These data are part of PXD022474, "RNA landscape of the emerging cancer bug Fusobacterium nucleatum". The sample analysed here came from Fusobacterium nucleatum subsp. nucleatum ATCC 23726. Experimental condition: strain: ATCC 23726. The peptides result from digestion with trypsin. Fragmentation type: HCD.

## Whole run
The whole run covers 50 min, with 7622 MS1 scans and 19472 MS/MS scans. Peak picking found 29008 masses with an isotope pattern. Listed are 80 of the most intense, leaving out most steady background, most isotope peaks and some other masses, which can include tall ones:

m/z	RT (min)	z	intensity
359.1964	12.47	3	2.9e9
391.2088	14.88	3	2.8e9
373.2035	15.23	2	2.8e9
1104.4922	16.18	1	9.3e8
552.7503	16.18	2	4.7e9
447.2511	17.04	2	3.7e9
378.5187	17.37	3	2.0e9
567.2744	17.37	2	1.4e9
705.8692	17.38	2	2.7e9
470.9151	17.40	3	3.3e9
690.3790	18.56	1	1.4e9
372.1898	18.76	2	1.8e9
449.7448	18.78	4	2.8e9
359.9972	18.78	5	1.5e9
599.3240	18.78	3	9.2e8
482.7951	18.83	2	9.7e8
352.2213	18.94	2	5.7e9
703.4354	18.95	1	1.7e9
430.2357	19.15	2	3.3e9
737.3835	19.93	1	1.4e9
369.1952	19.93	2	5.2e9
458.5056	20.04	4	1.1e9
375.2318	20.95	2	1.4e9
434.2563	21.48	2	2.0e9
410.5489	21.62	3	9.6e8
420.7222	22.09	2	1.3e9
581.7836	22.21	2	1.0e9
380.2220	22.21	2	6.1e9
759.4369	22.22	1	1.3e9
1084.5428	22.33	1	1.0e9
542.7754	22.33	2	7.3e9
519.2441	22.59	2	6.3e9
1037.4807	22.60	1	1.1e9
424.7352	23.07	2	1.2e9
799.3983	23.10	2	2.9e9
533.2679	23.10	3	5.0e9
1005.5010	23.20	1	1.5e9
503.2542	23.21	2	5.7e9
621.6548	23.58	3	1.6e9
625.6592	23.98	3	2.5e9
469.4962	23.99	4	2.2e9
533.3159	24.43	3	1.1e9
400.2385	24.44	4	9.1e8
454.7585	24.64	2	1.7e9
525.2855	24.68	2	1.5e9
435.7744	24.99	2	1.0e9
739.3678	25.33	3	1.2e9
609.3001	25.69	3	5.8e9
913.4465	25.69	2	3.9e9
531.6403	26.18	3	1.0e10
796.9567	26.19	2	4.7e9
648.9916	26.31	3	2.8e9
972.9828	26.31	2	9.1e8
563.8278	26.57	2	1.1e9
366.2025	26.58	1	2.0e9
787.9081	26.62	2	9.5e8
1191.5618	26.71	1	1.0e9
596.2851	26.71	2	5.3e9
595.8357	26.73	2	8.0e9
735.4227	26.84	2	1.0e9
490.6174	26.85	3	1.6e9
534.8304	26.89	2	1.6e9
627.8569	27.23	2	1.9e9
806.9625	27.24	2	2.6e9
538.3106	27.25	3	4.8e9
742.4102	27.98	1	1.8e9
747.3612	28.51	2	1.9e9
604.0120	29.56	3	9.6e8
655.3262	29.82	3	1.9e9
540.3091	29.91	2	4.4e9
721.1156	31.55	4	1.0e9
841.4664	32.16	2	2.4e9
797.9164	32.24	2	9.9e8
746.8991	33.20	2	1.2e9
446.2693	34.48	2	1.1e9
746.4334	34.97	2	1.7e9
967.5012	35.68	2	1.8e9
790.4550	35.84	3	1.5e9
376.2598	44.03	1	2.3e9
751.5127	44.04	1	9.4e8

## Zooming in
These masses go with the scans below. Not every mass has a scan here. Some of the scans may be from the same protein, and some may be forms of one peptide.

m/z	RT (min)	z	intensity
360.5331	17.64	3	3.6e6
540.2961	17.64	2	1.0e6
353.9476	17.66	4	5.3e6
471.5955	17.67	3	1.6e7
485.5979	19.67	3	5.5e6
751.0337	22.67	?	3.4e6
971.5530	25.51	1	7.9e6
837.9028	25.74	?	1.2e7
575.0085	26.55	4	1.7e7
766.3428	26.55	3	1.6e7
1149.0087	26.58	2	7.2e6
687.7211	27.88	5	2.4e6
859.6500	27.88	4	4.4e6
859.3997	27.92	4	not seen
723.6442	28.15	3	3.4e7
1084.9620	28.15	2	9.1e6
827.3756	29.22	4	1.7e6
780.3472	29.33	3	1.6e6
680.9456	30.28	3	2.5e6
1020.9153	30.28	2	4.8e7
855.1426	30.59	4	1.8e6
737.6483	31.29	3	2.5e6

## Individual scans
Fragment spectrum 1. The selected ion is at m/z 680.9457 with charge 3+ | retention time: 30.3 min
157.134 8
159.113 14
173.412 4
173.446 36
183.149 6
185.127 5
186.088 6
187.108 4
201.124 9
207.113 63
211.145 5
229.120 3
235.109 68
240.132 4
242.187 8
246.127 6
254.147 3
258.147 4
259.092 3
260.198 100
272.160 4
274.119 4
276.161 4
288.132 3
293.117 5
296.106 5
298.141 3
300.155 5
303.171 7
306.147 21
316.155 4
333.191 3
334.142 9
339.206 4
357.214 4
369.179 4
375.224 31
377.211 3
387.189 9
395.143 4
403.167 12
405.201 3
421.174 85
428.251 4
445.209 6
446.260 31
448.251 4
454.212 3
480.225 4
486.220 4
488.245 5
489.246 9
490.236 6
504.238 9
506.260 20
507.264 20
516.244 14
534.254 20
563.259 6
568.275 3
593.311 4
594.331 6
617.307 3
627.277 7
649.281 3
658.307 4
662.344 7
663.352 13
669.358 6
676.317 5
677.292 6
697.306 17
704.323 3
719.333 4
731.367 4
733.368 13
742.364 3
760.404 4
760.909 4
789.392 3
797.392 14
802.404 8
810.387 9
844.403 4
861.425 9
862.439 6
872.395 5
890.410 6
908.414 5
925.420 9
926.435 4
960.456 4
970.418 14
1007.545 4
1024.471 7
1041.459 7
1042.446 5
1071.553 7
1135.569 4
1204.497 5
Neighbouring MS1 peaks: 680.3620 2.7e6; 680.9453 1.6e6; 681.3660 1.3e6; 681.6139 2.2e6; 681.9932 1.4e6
Proposed sequence: FDDEGIC(+57.02)YAC(+57.02)LYEEEK
Reliability: very likely, 90%
Next best: nothing close
Source protein: N-acetyl sugar amidotransferase (HMPREF0397_1941, D5RFF6)
Labelled peaks: a2 = 235.109, y2-18 = 258.147, y2 = 276.161, y3-18 = 387.189, y3 = 405.201, y5 = 697.306, y6 = 810.387, y7 = 970.418, y8 = 1041.459, y9 = 1204.497

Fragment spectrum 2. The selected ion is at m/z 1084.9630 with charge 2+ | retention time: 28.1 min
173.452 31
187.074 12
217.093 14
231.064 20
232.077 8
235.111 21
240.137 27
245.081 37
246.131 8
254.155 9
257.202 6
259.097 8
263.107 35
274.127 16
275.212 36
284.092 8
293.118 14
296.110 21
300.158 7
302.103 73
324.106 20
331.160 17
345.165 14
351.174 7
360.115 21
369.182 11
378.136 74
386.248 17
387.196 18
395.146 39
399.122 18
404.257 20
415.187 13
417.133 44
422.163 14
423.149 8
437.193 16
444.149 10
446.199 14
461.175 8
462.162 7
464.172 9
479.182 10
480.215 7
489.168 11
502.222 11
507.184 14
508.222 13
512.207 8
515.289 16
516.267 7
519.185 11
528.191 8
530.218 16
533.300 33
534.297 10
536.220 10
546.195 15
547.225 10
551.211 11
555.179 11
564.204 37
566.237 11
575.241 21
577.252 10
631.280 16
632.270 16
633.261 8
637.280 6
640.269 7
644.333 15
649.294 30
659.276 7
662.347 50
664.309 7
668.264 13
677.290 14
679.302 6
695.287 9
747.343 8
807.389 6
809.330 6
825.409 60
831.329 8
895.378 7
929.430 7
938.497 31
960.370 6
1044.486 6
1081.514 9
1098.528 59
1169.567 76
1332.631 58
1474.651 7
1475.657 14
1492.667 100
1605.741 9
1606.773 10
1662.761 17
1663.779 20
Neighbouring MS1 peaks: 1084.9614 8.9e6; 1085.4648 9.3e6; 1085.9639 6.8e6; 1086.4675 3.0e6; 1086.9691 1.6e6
Relative to scan 1, this peptide measures about 128.10 Da heavier. Shifted by that mass: scan 1's y2 to 404.257 (y3 here), y3 to 533.300 (y4 here), y5 to 825.409 (y6 here), y6 to 938.497 (y7 here), y7 to 1098.528 (y8 here).
Proposed sequence: FDDEGIC(+57.02)YAC(+57.02)LYEEEKK
Reliability: near certain, 99%
Next best: nothing close
Source protein: N-acetyl sugar amidotransferase (HMPREF0397_1941, D5RFF6)
Labelled peaks: EG internal = 187.074, DD internal = 231.064, AC(+57.02) internal = 232.077, a2 = 235.111, DE internal = 245.081, IC(+57.02)-28 internal = 246.131, y2-18 = 257.202, EE internal = 259.097, b2 = 263.107, IC(+57.02) internal = 274.127, y2 = 275.212, DEG-18 internal = 284.092, YE internal = 293.118, C(+57.02)Y-28 internal = 296.110, EGI internal = 300.158, DEG internal = 302.103, C(+57.02)Y internal = 324.106, AC(+57.02)L internal = 345.165, EEK-18 internal = 369.182, b3 = 378.136, y3-18 = 386.248, EEK internal = 387.196, C(+57.02)YA internal = 395.146, y3 = 404.257, DEGI internal = 415.187, DDEG internal = 417.133, YEE internal = 422.163, IC(+57.02)Y internal = 437.193, a4 = 479.182, b4-18 = 489.168, b4 = 507.184, y4-18 = 515.289, y4-17 = 516.267, y4 = 533.300, b5-18 = 546.195, C(+57.02)YAC(+57.02) internal = 555.179, b5 = 564.204, C(+57.02)LYE internal = 566.237, y5-18 = 644.333, a6 = 649.294, b6-18 = 659.276, y5 = 662.347, b6 = 677.290, y6 = 825.409, y7 = 938.497, y8-17 = 1081.514, y8 = 1098.528, y9 = 1169.567, y10 = 1332.631, y11-18 = 1474.651, y11-17 = 1475.657, y11 = 1492.667, y12 = 1605.741, y13 = 1662.761

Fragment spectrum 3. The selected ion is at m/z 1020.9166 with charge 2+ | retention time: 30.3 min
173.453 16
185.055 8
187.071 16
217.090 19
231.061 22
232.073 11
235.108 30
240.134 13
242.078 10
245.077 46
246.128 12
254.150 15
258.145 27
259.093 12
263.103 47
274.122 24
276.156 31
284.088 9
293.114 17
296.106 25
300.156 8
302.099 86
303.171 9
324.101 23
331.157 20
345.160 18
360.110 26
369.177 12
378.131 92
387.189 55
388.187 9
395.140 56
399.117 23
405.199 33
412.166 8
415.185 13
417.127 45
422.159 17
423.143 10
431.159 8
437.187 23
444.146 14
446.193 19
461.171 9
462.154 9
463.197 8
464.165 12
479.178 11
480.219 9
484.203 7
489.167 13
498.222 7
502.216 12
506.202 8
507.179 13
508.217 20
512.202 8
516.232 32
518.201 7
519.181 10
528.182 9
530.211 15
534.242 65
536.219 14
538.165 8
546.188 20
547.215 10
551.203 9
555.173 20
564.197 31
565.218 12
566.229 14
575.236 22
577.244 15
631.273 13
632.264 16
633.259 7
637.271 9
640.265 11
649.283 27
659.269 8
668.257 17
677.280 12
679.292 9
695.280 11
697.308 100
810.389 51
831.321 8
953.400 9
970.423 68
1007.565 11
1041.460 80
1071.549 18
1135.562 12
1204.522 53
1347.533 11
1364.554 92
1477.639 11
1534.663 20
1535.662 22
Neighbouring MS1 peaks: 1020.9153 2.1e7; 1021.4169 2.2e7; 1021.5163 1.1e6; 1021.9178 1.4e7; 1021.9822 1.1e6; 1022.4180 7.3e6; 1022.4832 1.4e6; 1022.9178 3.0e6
The same neutral mass as scan 1, at another charge and at about the same time. Recurring here: that scan's y2, y3, y5, y6, y7, y8 and y9.
Proposed sequence: FDDEGIC(+57.02)YAC(+57.02)LYEEEK
Reliability: near certain, 99%
Next best: nothing close
Source protein: N-acetyl sugar amidotransferase (HMPREF0397_1941, D5RFF6)
Labelled peaks: EG internal = 187.071, DD internal = 231.061, a2 = 235.108, DE internal = 245.077, IC(+57.02)-28 internal = 246.128, y2-18 = 258.145, EE internal = 259.093, b2 = 263.103, IC(+57.02) internal = 274.122, y2 = 276.156, DEG-18 internal = 284.088, YE internal = 293.114, C(+57.02)Y-28 internal = 296.106, EGI internal = 300.156, DEG internal = 302.099, C(+57.02)Y internal = 324.101, AC(+57.02)L internal = 345.160, b3 = 378.131, y3-18 = 387.189, C(+57.02)YA internal = 395.140, y3 = 405.199, DEGI internal = 415.185, DDEG internal = 417.127, YEE internal = 422.159, IC(+57.02)Y internal = 437.187, a4 = 479.178, b4-18 = 489.167, b4 = 507.179, y4-18 = 516.232, y4 = 534.242, b5-18 = 546.188, YEEE internal = 551.203, C(+57.02)YAC(+57.02) internal = 555.173, b5 = 564.197, C(+57.02)LYE internal = 566.229, a6 = 649.283, b6-18 = 659.269, b6 = 677.280, y5-18 = 679.292, y5 = 697.308, y6 = 810.389, y7-17 = 953.400, y7 = 970.423, y8 = 1041.460, y9 = 1204.522, y10-17 = 1347.533, y10 = 1364.554, y11 = 1477.639, y12 = 1534.663, y12 M+1 = 1535.662

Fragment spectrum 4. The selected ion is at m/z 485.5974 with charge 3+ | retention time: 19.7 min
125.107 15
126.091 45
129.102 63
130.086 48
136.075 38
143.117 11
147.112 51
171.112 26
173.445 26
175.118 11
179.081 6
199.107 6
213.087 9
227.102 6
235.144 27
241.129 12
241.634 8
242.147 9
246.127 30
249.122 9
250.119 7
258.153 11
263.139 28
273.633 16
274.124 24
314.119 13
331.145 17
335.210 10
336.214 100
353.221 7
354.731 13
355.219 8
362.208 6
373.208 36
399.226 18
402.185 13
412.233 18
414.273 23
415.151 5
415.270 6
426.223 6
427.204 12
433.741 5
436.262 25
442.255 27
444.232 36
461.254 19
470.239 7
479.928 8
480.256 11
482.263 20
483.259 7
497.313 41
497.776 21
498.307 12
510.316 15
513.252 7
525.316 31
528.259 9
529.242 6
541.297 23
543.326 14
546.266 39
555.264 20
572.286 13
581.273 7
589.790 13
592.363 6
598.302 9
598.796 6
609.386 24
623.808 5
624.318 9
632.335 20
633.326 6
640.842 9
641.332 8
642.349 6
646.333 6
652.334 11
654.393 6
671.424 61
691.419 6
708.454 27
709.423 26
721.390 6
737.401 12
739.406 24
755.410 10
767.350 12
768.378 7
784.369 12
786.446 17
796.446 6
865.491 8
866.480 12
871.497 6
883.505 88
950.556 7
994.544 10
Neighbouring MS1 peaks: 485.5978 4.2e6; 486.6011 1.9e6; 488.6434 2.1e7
Proposed sequence: (+42.01)-KC(+57.02)LQPDTRPGIK
Reliability: very likely, 90%
Next best: nothing close
Source protein: N-acetyl sugar amidotransferase (HMPREF0397_1941, D5RFF6)
Labelled peaks: y1-18 = 129.102, y1-17 = 130.086, a1 = 143.117, y1 = 147.112, b1 = 171.112, b2-17 = 314.119, b2 = 331.145, y6(2+) = 336.214, C(+57.02)LQ internal = 402.185, TRPG internal = 412.233, y4 = 414.273, b3-18 = 426.223, b3-17 = 427.204, y8-17(2+) = 433.741, y8(2+) = 442.255, b3 = 444.232, PDTR internal = 470.239, precursor-17(3+) = 479.928, y9-17(2+) = 497.776, b4-17 = 555.264, b4 = 572.286, b10-17(2+) = 589.790, b10(2+) = 598.302, b11-17(2+) = 646.333, y6-17 = 654.393, y6 = 671.424, b6-17 = 767.350, b6 = 784.369, y7 = 786.446, y8-18 = 865.491, y8-17 = 866.480, y8 = 883.505, y9-17 = 994.544

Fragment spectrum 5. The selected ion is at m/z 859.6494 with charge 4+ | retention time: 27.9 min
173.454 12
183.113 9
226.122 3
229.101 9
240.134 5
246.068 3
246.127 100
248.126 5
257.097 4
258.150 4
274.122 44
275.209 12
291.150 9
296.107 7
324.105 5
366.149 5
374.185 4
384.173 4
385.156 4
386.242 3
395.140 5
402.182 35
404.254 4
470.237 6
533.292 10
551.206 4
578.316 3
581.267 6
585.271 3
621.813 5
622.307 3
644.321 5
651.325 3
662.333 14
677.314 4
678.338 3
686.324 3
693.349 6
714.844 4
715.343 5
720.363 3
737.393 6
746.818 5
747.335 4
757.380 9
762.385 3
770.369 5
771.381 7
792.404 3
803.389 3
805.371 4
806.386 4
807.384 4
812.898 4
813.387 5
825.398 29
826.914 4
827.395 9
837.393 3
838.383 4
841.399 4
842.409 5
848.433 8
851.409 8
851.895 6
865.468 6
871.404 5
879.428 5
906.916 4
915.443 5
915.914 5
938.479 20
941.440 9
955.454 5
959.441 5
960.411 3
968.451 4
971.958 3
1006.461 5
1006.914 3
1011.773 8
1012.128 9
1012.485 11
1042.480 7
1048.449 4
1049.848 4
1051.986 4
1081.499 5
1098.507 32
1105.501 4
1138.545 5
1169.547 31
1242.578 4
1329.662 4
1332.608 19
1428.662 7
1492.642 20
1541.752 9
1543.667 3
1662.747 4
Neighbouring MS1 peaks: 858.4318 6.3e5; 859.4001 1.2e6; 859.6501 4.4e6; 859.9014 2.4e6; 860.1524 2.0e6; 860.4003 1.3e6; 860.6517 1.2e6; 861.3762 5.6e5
Proposed sequence: C(+57.02)LQPDTRPGIKFDDEGIC(+57.02)YAC(+57.02)LYEEEKK picked at isotope +1
Reliability: near certain, 99%
Next best: nothing close
Source protein: N-acetyl sugar amidotransferase (HMPREF0397_1941, D5RFF6)
Labelled peaks: a2 = 246.127, b2 = 274.122, y2 = 275.209, a3 = 374.185, b3-18 = 384.173, b3-17 = 385.156, y3-18 = 386.242, C(+57.02)YA internal = 395.140, b3 = 402.182, y3 = 404.254, PDTR internal = 470.237, y4 = 533.292, y9(2+) = 585.271, y5-18 = 644.321, y5 = 662.333, y11(2+) = 746.818, y6-18 = 807.384, b14-18(2+) = 813.387, y6 = 825.398, b7 = 871.404, b16-17(2+) = 906.916, b16(2+) = 915.443, y7 = 938.479, b8 = 968.451, b17(2+) = 971.958, b18(2+) = 1051.986, y8-17 = 1081.499, y8 = 1098.507, y9 = 1169.547, y10 = 1332.608, y11 = 1492.642, y13 = 1662.747

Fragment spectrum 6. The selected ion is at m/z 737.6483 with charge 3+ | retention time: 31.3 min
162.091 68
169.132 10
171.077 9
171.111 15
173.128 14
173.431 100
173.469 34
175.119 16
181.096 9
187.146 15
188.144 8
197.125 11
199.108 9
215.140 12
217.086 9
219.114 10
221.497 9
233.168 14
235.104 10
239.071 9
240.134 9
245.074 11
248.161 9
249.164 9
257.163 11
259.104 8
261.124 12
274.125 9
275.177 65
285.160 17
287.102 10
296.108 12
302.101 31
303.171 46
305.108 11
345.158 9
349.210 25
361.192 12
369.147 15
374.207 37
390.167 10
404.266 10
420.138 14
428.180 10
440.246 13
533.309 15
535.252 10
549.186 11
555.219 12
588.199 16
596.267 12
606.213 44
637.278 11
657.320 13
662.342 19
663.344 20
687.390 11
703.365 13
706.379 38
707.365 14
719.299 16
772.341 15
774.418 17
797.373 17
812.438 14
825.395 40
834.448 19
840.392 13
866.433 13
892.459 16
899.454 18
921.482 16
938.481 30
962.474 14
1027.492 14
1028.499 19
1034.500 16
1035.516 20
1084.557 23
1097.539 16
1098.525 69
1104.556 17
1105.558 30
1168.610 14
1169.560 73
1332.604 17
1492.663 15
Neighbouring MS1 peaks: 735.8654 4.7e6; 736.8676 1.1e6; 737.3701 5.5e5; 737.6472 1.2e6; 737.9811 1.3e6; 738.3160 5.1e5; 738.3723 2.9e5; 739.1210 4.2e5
Compared with scan 2, the neutral mass is about 42.01 Da heavier. The peaks in common include scan 2's y5, y6, y7, y8, y9, y10 and y11. Moved by the same mass: that scan's b3 to 420.138, b4 to 549.186, b5 to 606.213, b6 to 719.299.
Proposed sequence: (+42.01)-FDDEGIC(+57.02)YAC(+57.02)LYEEEKK
Reliability: very likely, 90%
Next best: nothing close
Source protein: N-acetyl sugar amidotransferase (HMPREF0397_1941, D5RFF6)
Labelled peaks: a1 = 162.091, b2-18 = 287.102, DEG internal = 302.101, b2 = 305.108, b3 = 420.138, b4 = 549.186, b5-18 = 588.199, b5 = 606.213, y5 = 662.342, b6 = 719.299, y6 = 825.395, y7 = 938.481, y8 = 1098.525, y9 = 1169.560, y10 = 1332.604, y11 = 1492.663

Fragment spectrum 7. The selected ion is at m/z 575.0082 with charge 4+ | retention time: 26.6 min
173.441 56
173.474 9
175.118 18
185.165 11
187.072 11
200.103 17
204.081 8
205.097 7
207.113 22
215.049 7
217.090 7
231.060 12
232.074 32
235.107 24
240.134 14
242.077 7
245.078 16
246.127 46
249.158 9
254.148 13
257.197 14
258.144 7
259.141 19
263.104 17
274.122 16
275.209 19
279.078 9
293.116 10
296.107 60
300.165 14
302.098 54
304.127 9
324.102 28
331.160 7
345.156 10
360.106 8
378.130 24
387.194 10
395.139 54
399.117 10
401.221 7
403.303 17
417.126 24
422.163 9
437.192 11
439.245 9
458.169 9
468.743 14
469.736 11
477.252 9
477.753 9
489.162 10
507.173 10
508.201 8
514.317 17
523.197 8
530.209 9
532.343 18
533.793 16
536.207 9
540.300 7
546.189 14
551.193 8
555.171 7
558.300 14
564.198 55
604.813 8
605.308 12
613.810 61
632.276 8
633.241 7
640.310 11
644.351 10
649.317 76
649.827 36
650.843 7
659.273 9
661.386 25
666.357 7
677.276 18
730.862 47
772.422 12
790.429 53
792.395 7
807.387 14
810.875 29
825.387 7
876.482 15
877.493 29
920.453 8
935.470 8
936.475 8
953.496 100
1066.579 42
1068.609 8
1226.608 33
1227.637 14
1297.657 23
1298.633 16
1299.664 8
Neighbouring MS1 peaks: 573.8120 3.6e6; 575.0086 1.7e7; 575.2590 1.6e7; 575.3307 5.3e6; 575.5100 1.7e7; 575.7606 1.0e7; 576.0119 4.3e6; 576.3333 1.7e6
Compared with scan 2, this peptide measures about 128.09 Da heavier. Recurring here: that scan's b2, b3, b4, b5, b6 and y2. Moved by the same mass: scan 2's y3 to 532.343 (y4 here), y4 to 661.386 (y5 here), y5 to 790.429 (y6 here), y6 to 953.496 (y7 here), y7 to 1066.579 (y8 here).
Proposed sequence: FDDEGIC(+57.02)YAC(+57.02)LYEEEKKK
Reliability: near certain, 99%
Next best: nothing close
Source protein: N-acetyl sugar amidotransferase (HMPREF0397_1941, D5RFF6)
Labelled peaks: EG internal = 187.072, AC(+57.02)-28 internal = 204.081, DD internal = 231.060, AC(+57.02) internal = 232.074, a2 = 235.107, EK-18 internal = 240.134, DE internal = 245.078, IC(+57.02)-28 internal = 246.127, y2-18 = 257.197, EK internal = 258.144, b2 = 263.104, IC(+57.02) internal = 274.122, y2 = 275.209, YE internal = 293.116, C(+57.02)Y-28 internal = 296.107, DEG internal = 302.098, C(+57.02)Y internal = 324.102, DDE internal = 360.106, b3 = 378.130, C(+57.02)YA internal = 395.139, y3 = 403.303, DDEG internal = 417.126, y7-17(2+) = 468.743, y7(2+) = 477.252, y7(2+) M+1 = 477.753, b4-18 = 489.162, b4 = 507.173, y4 = 532.343, y8(2+) = 533.793, b5-18 = 546.189, C(+57.02)YAC(+57.02) internal = 555.171, b5 = 564.198, y9-18(2+) = 604.813, y9(2+) = 613.810, y5-17 = 644.351, y10(2+) = 649.317, b6-18 = 659.273, y5 = 661.386, b6 = 677.276, y11(2+) = 730.862, y6-18 = 772.422, y6 = 790.429, y12(2+) = 810.875, y7-18 = 935.470, y7-17 = 936.475, y7 = 953.496, y8 = 1066.579, y9 = 1226.608, y10 = 1297.657

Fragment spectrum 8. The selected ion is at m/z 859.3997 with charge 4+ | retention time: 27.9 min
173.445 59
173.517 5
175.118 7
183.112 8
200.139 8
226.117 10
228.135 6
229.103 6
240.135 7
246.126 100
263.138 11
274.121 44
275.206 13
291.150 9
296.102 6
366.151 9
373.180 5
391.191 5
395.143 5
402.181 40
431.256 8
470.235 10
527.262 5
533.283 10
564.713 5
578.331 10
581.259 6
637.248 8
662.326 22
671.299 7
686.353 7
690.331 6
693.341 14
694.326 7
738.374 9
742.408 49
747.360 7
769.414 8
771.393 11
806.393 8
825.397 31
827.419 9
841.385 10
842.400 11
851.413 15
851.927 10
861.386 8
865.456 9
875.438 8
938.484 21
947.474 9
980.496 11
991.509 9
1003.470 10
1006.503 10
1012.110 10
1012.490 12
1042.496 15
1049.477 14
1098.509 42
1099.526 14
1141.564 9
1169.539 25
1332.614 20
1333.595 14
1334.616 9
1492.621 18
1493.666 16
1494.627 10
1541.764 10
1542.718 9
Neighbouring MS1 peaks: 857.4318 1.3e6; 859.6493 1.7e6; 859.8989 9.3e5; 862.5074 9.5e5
Compared with scan 2, this peptide measures about 1265.66 Da heavier. Recurring here: that scan's y2, y6, y7, y8 and y10.
Proposed sequence: C(+57.02)LQPDTRPGIKFDDEGIC(+57.02)YAC(+57.02)LYEEEKK
Reliability: very likely, 90%
Next best: nothing close
Source protein: N-acetyl sugar amidotransferase (HMPREF0397_1941, D5RFF6)
Labelled peaks: a2 = 246.126, b2 = 274.121, y2 = 275.206, DTR internal = 373.180, b3 = 402.181, PDTR internal = 470.235, y4 = 533.283, y5 = 662.326, y6 = 825.397, y7 = 938.484, y8 = 1098.509, y9 = 1169.539, y10 = 1332.614, y11 = 1492.621

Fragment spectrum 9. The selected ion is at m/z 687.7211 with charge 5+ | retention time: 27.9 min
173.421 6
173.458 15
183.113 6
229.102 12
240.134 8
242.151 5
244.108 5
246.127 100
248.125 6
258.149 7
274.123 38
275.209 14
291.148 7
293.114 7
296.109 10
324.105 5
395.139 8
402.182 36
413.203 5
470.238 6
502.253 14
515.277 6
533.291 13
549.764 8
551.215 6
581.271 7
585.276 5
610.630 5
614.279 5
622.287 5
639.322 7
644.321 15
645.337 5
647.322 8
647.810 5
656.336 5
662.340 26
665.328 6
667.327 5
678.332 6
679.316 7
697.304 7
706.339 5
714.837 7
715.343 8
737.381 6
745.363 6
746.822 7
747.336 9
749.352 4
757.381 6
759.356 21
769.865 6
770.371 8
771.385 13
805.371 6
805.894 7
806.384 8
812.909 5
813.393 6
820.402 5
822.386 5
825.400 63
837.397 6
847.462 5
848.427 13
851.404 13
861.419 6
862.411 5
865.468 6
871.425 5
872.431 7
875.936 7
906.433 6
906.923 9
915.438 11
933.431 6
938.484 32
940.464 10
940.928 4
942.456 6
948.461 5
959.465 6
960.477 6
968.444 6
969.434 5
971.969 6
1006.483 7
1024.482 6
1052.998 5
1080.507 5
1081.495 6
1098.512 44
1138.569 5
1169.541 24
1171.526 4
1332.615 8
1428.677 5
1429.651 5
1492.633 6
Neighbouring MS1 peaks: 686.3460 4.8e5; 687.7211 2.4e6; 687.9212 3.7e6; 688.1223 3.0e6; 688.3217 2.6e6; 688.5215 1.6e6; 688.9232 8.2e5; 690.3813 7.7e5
Same neutral mass as scan 8, in a different charge state and at about the same time. Shared peaks include that scan's y4, y5, y6, y7, y8, y9, y10 and y11.
Proposed sequence: C(+57.02)LQPDTRPGIKFDDEGIC(+57.02)YAC(+57.02)LYEEEKK
Reliability: near certain, 99%
Next best: nothing close
Source protein: N-acetyl sugar amidotransferase (HMPREF0397_1941, D5RFF6)
Labelled peaks: LQ internal = 242.151, a2 = 246.127, y4-18(2+) = 258.149, b2 = 274.123, y2 = 275.209, YE internal = 293.114, C(+57.02)YA internal = 395.139, b3 = 402.182, y6(2+) = 413.203, PDTR internal = 470.238, y4-18 = 515.277, y4 = 533.291, y8(2+) = 549.764, y9(2+) = 585.276, b16(3+) = 610.630, y5-18 = 644.321, y5 = 662.340, b6-18 = 697.304, y11(2+) = 746.822, b14-18(2+) = 813.393, b14(2+) = 822.386, y6 = 825.400, b7 = 871.425, b16-18(2+) = 906.433, b16-17(2+) = 906.923, b16(2+) = 915.438, y7 = 938.484, a8 = 940.464, b8 = 968.444, b17(2+) = 971.969, y8-18 = 1080.507, y8-17 = 1081.495, y8 = 1098.512, b10 = 1138.569, y9 = 1169.541, y10 = 1332.615, y11 = 1492.633

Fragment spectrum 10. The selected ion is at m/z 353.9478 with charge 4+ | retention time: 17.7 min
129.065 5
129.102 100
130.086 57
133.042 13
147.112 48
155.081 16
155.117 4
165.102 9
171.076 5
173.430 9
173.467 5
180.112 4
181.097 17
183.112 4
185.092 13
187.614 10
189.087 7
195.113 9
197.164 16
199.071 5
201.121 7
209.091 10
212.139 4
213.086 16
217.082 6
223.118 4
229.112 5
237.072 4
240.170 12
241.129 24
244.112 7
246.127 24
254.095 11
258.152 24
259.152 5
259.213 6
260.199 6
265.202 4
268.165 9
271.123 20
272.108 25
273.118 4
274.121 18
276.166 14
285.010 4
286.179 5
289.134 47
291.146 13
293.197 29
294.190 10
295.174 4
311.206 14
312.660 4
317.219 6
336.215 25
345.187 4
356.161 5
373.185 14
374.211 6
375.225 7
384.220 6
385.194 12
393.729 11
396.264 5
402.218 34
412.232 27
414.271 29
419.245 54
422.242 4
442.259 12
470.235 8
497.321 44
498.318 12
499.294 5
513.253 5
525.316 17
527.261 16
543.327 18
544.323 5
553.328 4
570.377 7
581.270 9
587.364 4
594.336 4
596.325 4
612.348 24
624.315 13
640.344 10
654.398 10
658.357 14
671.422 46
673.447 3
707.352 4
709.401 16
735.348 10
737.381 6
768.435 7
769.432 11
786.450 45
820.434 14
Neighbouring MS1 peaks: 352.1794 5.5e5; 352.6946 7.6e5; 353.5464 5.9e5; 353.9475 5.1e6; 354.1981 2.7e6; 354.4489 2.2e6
Against scan 4, this peptide measures about 42.01 Da lighter. The peaks in common include that scan's y1, y4, y6, y6(2+), y7 and y8(2+). Moved by the same mass: scan 4's b2 to 289.134, b3 to 402.218.
Proposed sequence: KC(+57.02)LQPDTRPGIK
Reliability: near certain, 99%
Next best: nothing close
Source protein: N-acetyl sugar amidotransferase (HMPREF0397_1941, D5RFF6)
Labelled peaks: y1-18 = 129.102, y1-17 = 130.086, immonium C(cam) = 133.042, y1 = 147.112, y2 = 260.199, PGI internal = 268.165, b2-18 = 271.123, b2-17 = 272.108, b2 = 289.134, y8(3+) = 295.174, y3 = 317.219, y6(2+) = 336.215, DTR internal = 373.185, b10(3+) = 385.194, y7(2+) = 393.729, y4-18 = 396.264, b3 = 402.218, TRPG internal = 412.232, y4 = 414.271, y8(2+) = 442.259, PDTR internal = 470.235, b4-17 = 513.253, y5 = 570.377, PDTRPG internal = 624.315, y6-17 = 654.398, y6 = 671.422, y7-18 = 768.435, y7-17 = 769.432, y7 = 786.450

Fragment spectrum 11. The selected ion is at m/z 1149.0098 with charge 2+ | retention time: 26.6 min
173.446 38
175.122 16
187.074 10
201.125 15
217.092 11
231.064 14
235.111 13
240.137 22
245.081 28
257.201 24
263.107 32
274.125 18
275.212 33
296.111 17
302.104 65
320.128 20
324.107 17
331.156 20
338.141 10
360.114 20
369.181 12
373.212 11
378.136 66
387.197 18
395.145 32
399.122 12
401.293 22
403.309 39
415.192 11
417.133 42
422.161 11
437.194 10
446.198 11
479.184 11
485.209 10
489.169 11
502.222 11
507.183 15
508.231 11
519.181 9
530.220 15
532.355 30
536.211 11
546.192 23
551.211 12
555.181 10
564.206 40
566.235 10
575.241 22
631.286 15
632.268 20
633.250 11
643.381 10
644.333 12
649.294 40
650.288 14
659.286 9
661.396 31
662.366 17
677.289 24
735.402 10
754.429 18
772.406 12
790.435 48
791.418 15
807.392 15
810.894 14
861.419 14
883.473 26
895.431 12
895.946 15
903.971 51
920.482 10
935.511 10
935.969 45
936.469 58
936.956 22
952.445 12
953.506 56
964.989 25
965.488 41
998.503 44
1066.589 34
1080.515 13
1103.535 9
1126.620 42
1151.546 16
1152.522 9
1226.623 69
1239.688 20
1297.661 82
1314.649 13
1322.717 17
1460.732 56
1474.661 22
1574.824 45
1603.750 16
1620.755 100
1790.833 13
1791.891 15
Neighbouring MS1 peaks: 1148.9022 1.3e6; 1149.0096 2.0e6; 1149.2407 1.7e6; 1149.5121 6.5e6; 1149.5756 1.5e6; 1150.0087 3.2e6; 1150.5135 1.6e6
Same neutral mass as scan 7, at another charge and at about the same time. The peaks in common include that scan's y3, y4, y5, y6, y7, y8, y9 and y10.
Proposed sequence: FDDEGIC(+57.02)YAC(+57.02)LYEEEKKK
Reliability: near certain, 99%
Next best: nothing close
Source protein: N-acetyl sugar amidotransferase (HMPREF0397_1941, D5RFF6)
Labelled peaks: a2 = 235.111, y2-18 = 257.201, b2 = 263.107, y2 = 275.212, DEG internal = 302.104, b3 = 378.136, C(+57.02)YA internal = 395.145, y3 = 403.309, DDEG internal = 417.133, YEE internal = 422.161, IC(+57.02)Y internal = 437.194, a4 = 479.184, b4-18 = 489.169, b4 = 507.183, IC(+57.02)YA internal = 508.231, y4 = 532.355, b5-18 = 546.192, b5 = 564.206, C(+57.02)LYE internal = 566.235, y5-18 = 643.381, a6 = 649.294, b6-18 = 659.286, y5 = 661.396, b6 = 677.289, y6 = 790.435, y12(2+) = 810.894, y14(2+) = 895.946, y7-18 = 935.511, y7-17 = 936.469, y7 = 953.506, y8 = 1066.589, y9 = 1226.623, y10 = 1297.661, y11 = 1460.732, y12-17 = 1603.750, y12 = 1620.755, y14 = 1790.833

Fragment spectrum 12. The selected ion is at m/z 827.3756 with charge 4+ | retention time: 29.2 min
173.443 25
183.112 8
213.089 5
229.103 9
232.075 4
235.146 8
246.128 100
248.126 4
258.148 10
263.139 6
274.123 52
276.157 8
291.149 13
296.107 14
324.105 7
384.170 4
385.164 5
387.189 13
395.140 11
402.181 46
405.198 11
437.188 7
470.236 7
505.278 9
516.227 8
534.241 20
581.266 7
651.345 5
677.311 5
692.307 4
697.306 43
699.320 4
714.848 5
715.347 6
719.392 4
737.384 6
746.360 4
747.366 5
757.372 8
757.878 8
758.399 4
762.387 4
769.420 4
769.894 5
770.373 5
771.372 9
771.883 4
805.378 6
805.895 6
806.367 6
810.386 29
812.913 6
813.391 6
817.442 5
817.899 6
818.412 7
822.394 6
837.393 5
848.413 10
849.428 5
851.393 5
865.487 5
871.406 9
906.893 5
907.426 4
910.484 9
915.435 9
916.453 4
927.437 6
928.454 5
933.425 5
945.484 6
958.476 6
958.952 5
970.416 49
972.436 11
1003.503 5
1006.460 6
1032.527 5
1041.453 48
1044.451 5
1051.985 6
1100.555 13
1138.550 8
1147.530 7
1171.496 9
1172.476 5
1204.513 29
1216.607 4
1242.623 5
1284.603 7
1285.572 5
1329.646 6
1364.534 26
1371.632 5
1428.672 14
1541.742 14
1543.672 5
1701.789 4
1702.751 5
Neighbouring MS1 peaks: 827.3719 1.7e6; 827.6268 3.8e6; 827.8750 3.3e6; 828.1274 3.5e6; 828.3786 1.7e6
Compared with scan 9, this peptide measures about 128.10 Da lighter. Recurring here: scan 9's b2, b3, b7, b10, b14(2+) and b16(2+). Shifted by that mass: that scan's y4 to 405.198 (y3 here), y5 to 534.241 (y4 here), y6 to 697.306 (y5 here), y7 to 810.386 (y6 here), y8 to 970.416 (y7 here).
Proposed sequence: C(+57.02)LQPDTRPGIKFDDEGIC(+57.02)YAC(+57.02)LYEEEK
Reliability: near certain, 99%
Next best: nothing close
Source protein: N-acetyl sugar amidotransferase (HMPREF0397_1941, D5RFF6)
Labelled peaks: PD internal = 213.089, AC(+57.02) internal = 232.075, a2 = 246.128, y2-18 = 258.148, b2 = 274.123, y2 = 276.157, b3-18 = 384.170, y3-18 = 387.189, C(+57.02)YA internal = 395.140, b3 = 402.181, y3 = 405.198, IC(+57.02)Y internal = 437.188, PDTR internal = 470.236, y4-18 = 516.227, y4 = 534.241, y5 = 697.306, y6 = 810.386, b14-18(2+) = 813.391, b14(2+) = 822.394, b7 = 871.406, b16(2+) = 915.435, y7 = 970.416, y8 = 1041.453, b18(2+) = 1051.985, b10 = 1138.550, y9 = 1204.513, y10 = 1364.534

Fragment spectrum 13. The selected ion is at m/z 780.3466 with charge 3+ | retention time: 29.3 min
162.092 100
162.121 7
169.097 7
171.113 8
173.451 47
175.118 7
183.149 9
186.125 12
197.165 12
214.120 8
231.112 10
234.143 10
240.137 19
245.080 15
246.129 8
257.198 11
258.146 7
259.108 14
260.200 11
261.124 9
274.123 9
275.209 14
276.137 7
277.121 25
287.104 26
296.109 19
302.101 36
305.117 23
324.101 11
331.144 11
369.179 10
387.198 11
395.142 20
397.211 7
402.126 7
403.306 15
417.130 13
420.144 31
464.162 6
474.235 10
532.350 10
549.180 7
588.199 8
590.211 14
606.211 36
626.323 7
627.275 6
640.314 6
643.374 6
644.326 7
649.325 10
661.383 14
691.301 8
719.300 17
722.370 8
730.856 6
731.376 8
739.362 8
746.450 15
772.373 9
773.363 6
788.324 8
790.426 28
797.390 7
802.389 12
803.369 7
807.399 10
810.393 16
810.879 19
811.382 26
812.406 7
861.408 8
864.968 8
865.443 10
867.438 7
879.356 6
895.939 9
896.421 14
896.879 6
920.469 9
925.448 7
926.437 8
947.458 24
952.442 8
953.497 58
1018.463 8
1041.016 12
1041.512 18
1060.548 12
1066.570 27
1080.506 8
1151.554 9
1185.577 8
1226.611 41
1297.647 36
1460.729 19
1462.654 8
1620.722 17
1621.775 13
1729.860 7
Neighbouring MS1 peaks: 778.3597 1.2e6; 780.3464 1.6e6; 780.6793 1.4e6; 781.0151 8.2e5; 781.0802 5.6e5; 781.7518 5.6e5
Compared with scan 11, this peptide measures about 42.01 Da heavier. The peaks in common include that scan's y7, y8, y9, y10, y11, y12, y12(2+) and y14(2+). Moved by the same mass: scan 11's b2 to 305.117, b3 to 420.144, b5 to 606.211, b6 to 719.300.
Proposed sequence: (+42.01)-FDDEGIC(+57.02)YAC(+57.02)LYEEEKKK
Reliability: very likely, 85%
Next best: nothing close
Source protein: N-acetyl sugar amidotransferase (HMPREF0397_1941, D5RFF6)
Labelled peaks: a1 = 162.092, GI internal = 171.113, EK-18 internal = 240.137, DE internal = 245.080, IC(+57.02)-28 internal = 246.129, y2-18 = 257.198, EK internal = 258.146, IC(+57.02) internal = 274.123, y2 = 275.209, a2 = 277.121, b2-18 = 287.104, C(+57.02)Y-28 internal = 296.109, DEG internal = 302.101, b2 = 305.117, C(+57.02)Y internal = 324.101, GIC(+57.02) internal = 331.144, C(+57.02)YA internal = 395.142, b3-18 = 402.126, y3 = 403.306, DDEG internal = 417.130, b3 = 420.144, y4 = 532.350, b4 = 549.180, b5-18 = 588.199, b5 = 606.211, y10-18(2+) = 640.314, y5-18 = 643.374, y10(2+) = 649.325, y5 = 661.383, a6 = 691.301, b6 = 719.300, y11(2+) = 730.856, y6 = 790.426, y12(2+) = 810.879, y12(2+) M+1 = 811.382, y14(2+) = 895.939, y7 = 953.497, y8 = 1066.570, y9 = 1226.611, y10 = 1297.647, y11 = 1460.729, y12 = 1620.722

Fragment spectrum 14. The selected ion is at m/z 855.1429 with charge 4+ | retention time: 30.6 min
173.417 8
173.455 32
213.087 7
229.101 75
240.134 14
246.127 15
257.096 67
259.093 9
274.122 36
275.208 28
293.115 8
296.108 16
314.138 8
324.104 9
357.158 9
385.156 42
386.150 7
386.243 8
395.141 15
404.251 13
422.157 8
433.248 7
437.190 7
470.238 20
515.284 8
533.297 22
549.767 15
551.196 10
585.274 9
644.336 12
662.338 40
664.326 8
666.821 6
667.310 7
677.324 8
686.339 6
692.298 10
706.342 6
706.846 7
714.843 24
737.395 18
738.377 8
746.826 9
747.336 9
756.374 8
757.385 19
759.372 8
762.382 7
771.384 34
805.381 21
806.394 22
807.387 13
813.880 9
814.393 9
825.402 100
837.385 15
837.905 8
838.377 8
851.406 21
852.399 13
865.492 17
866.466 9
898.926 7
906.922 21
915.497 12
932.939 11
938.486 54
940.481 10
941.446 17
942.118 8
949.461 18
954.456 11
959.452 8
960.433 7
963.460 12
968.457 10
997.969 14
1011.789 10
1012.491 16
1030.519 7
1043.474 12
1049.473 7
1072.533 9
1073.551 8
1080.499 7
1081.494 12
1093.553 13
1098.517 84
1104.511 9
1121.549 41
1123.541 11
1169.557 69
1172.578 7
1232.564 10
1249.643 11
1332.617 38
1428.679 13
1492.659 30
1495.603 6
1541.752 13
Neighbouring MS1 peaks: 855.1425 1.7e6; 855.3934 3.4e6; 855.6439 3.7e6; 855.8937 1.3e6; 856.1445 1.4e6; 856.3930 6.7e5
Relative to scan 9, this peptide measures about 17.03 Da lighter. The peaks in common include that scan's y7, y8, y8(2+), y9, y9(2+), y10, y11 and y11(2+). Moved by the same mass, divided by the ion's charge: scan 9's b2 to 257.096, b3 to 385.156, b10 to 1121.549, b14(2+) to 813.880, b16(2+) to 906.922.
Proposed sequence: C(+39.99)LQPDTRPGIKFDDEGIC(+57.02)YAC(+57.02)LYEEEKK
Reliability: likely, 75%
Next best: nothing close
Source protein: N-acetyl sugar amidotransferase (HMPREF0397_1941, D5RFF6), if the peptide is right
Labelled peaks: PD internal = 213.087, a2 = 229.101, IC(+57.02)-28 internal = 246.127, b2 = 257.096, EE internal = 259.093, IC(+57.02) internal = 274.122, y2 = 275.208, YE internal = 293.115, C(+57.02)Y-28 internal = 296.108, PDT internal = 314.138, C(+57.02)Y internal = 324.104, a3 = 357.158, b3 = 385.156, y3-18 = 386.243, C(+57.02)YA internal = 395.141, y3 = 404.251, YEE internal = 422.157, IC(+57.02)Y internal = 437.190, PDTR internal = 470.238, y4-18 = 515.284, y4 = 533.297, y8(2+) = 549.767, y9(2+) = 585.274, y5-18 = 644.336, y5 = 662.338, y10(2+) = 666.821, y11(2+) = 746.826, b13(2+) = 756.374, b14-17(2+) = 805.381, y6-18 = 807.387, b14(2+) = 813.880, y6 = 825.402, b16(2+) = 906.922, y7 = 938.486, b17-18(2+) = 954.456, b17(2+) = 963.460, b18(2+) = 1043.474, y8-18 = 1080.499, y8-17 = 1081.494, a10 = 1093.553, y8 = 1098.517, b10-17 = 1104.511, b10 = 1121.549, y9 = 1169.557, b11 = 1249.643, y10 = 1332.617, y11 = 1492.659

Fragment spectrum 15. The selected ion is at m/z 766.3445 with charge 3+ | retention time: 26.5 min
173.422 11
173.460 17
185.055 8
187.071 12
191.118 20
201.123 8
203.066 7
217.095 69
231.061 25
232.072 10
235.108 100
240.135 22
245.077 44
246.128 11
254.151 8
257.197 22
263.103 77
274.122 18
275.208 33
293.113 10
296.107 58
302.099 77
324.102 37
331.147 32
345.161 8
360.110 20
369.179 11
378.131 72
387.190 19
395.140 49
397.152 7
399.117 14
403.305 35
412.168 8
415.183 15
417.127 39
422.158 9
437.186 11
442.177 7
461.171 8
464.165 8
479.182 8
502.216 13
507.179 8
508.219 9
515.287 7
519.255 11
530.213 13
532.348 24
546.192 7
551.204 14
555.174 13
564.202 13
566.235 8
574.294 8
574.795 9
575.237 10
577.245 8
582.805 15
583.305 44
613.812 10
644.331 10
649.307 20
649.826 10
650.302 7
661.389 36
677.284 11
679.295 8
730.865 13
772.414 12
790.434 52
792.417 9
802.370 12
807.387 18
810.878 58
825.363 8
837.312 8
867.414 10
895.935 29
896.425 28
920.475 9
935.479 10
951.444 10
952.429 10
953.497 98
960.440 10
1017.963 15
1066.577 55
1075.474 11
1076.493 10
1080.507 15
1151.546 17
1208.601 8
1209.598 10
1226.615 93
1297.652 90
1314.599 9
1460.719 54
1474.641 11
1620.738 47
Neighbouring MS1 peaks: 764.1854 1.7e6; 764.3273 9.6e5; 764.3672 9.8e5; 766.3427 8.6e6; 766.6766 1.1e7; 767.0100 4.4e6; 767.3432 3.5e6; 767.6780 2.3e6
Same neutral mass as scan 11, in a different charge state and at about the same time. Recurring here: that scan's y7, y8, y9, y10, y11, y12, y12(2+) and y14(2+).
Proposed sequence: FDDEGIC(+57.02)YAC(+57.02)LYEEEKKK
Reliability: near certain, 99%
Next best: nothing close
Source protein: N-acetyl sugar amidotransferase (HMPREF0397_1941, D5RFF6)
Labelled peaks: EG internal = 187.071, DD-28 internal = 203.066, DD internal = 231.061, a2 = 235.108, DE internal = 245.077, IC(+57.02)-28 internal = 246.128, y2-18 = 257.197, b2 = 263.103, IC(+57.02) internal = 274.122, y2 = 275.208, YE internal = 293.113, C(+57.02)Y-28 internal = 296.107, DEG internal = 302.099, C(+57.02)Y internal = 324.102, GIC(+57.02) internal = 331.147, AC(+57.02)L internal = 345.161, EEK-18 internal = 369.179, b3 = 378.131, EEK internal = 387.190, C(+57.02)YA internal = 395.140, y3 = 403.305, DEGI internal = 415.183, DDEG internal = 417.127, YEE internal = 422.158, IC(+57.02)Y internal = 437.186, a4 = 479.182, b4 = 507.179, EEKK internal = 515.287, y4 = 532.348, b5-18 = 546.192, YEEE internal = 551.204, C(+57.02)YAC(+57.02) internal = 555.174, b5 = 564.202, y9(2+) = 613.812, y5 = 661.389, b6 = 677.284, y11(2+) = 730.865, y6-18 = 772.414, y6 = 790.434, y12-17(2+) = 802.370, y12(2+) = 810.878, b7 = 837.312, y13(2+) = 867.414, y14(2+) = 895.935, y7-18 = 935.479, y15-18(2+) = 951.444, y7 = 953.497, y15(2+) = 960.440, y16(2+) = 1017.963, y8 = 1066.577, y17(2+) = 1075.474, y9-18 = 1208.601, y9-17 = 1209.598, y9 = 1226.615, y10 = 1297.652, y11 = 1460.719, y12 = 1620.738

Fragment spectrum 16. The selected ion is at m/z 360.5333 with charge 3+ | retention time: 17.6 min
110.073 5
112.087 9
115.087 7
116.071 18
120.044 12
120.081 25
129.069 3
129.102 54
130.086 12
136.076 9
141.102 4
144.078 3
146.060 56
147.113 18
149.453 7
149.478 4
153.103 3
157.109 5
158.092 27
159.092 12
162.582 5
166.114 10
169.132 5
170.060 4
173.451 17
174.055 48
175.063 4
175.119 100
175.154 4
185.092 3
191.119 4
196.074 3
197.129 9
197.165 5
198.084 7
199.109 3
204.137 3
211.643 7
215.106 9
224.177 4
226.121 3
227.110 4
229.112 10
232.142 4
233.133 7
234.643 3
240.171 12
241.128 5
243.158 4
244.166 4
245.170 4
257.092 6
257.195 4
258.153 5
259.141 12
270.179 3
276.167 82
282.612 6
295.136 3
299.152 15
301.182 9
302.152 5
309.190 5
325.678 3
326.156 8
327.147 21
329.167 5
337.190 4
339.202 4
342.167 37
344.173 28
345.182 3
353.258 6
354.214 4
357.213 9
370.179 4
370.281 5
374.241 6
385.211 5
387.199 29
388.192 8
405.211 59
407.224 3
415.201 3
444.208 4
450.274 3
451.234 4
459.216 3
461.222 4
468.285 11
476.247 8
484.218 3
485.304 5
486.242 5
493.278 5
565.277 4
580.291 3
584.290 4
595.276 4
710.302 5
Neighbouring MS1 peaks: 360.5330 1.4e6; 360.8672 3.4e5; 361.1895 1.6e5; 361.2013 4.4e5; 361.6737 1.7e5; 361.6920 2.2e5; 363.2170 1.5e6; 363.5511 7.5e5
Proposed sequence: KKIDW(+3.99)ETR
Reliability: very likely, 90%
Next best: nothing close
Source protein: N-acetyl sugar amidotransferase (HMPREF0397_1941, D5RFF6)
Labelled peaks: immonium R-17 = 112.087, b2(2+) = 129.102, y1-18 = 157.109, y1-17 = 158.092, immonium W = 159.092, y1 = 175.119, b4-17(2+) = 234.643, b2-17 = 240.171, b4(2+) = 243.158, b2 = 257.195, y2-18 = 258.153, y2-17 = 259.141, y2 = 276.167, b3-17 = 353.258, KID internal = 357.213, b3 = 370.281, y3-18 = 387.199, y3 = 405.211, b4-17 = 468.285, y7(2+) = 476.247, b4 = 485.304, y4 = 595.276, y5 = 710.302

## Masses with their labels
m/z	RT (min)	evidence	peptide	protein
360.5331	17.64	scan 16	KKIDW(+3.99)ETR	N-acetyl sugar amidotransferase (D5RFF6)
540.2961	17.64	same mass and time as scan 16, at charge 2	KKIDW(+3.99)ETR	N-acetyl sugar amidotransferase (D5RFF6)
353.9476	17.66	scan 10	KC(+57.02)LQPDTRPGIK	N-acetyl sugar amidotransferase (D5RFF6)
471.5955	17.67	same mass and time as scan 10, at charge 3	KC(+57.02)LQPDTRPGIK	N-acetyl sugar amidotransferase (D5RFF6)
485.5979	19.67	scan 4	(+42.01)-KC(+57.02)LQPDTRPGIK	N-acetyl sugar amidotransferase (D5RFF6)
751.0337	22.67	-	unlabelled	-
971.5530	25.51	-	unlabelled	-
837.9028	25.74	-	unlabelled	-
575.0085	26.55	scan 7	FDDEGIC(+57.02)YAC(+57.02)LYEEEKKK	N-acetyl sugar amidotransferase (D5RFF6)
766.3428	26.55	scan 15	FDDEGIC(+57.02)YAC(+57.02)LYEEEKKK	N-acetyl sugar amidotransferase (D5RFF6)
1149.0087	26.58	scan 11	FDDEGIC(+57.02)YAC(+57.02)LYEEEKKK	N-acetyl sugar amidotransferase (D5RFF6)
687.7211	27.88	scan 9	C(+57.02)LQPDTRPGIKFDDEGIC(+57.02)YAC(+57.02)LYEEEKK	N-acetyl sugar amidotransferase (D5RFF6)
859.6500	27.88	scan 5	C(+57.02)LQPDTRPGIKFDDEGIC(+57.02)YAC(+57.02)LYEEEKK picked at isotope +1	N-acetyl sugar amidotransferase (D5RFF6)
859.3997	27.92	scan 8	C(+57.02)LQPDTRPGIKFDDEGIC(+57.02)YAC(+57.02)LYEEEKK	N-acetyl sugar amidotransferase (D5RFF6)
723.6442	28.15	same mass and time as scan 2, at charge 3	FDDEGIC(+57.02)YAC(+57.02)LYEEEKK	N-acetyl sugar amidotransferase (D5RFF6)
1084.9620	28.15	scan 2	FDDEGIC(+57.02)YAC(+57.02)LYEEEKK	N-acetyl sugar amidotransferase (D5RFF6)
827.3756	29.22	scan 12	C(+57.02)LQPDTRPGIKFDDEGIC(+57.02)YAC(+57.02)LYEEEK	N-acetyl sugar amidotransferase (D5RFF6)
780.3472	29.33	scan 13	(+42.01)-FDDEGIC(+57.02)YAC(+57.02)LYEEEKKK	N-acetyl sugar amidotransferase (D5RFF6)
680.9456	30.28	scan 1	FDDEGIC(+57.02)YAC(+57.02)LYEEEK	N-acetyl sugar amidotransferase (D5RFF6)
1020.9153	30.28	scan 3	FDDEGIC(+57.02)YAC(+57.02)LYEEEK	N-acetyl sugar amidotransferase (D5RFF6)
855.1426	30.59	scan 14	C(+39.99)LQPDTRPGIKFDDEGIC(+57.02)YAC(+57.02)LYEEEKK (uncertain)	N-acetyl sugar amidotransferase (D5RFF6), if the peptide is right
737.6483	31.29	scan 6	(+42.01)-FDDEGIC(+57.02)YAC(+57.02)LYEEEKK	N-acetyl sugar amidotransferase (D5RFF6)

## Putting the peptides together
- Scans 1, 2, 3, 4, 5, 6, 7, 8, 9, 10, 11, 12, 13, 15 and 16: 7 peptides of N-acetyl sugar amidotransferase (HMPREF0397_1941, D5RFF6). These scans cover residues 6-41 of its 374 residues. Scan 14 may belong here too.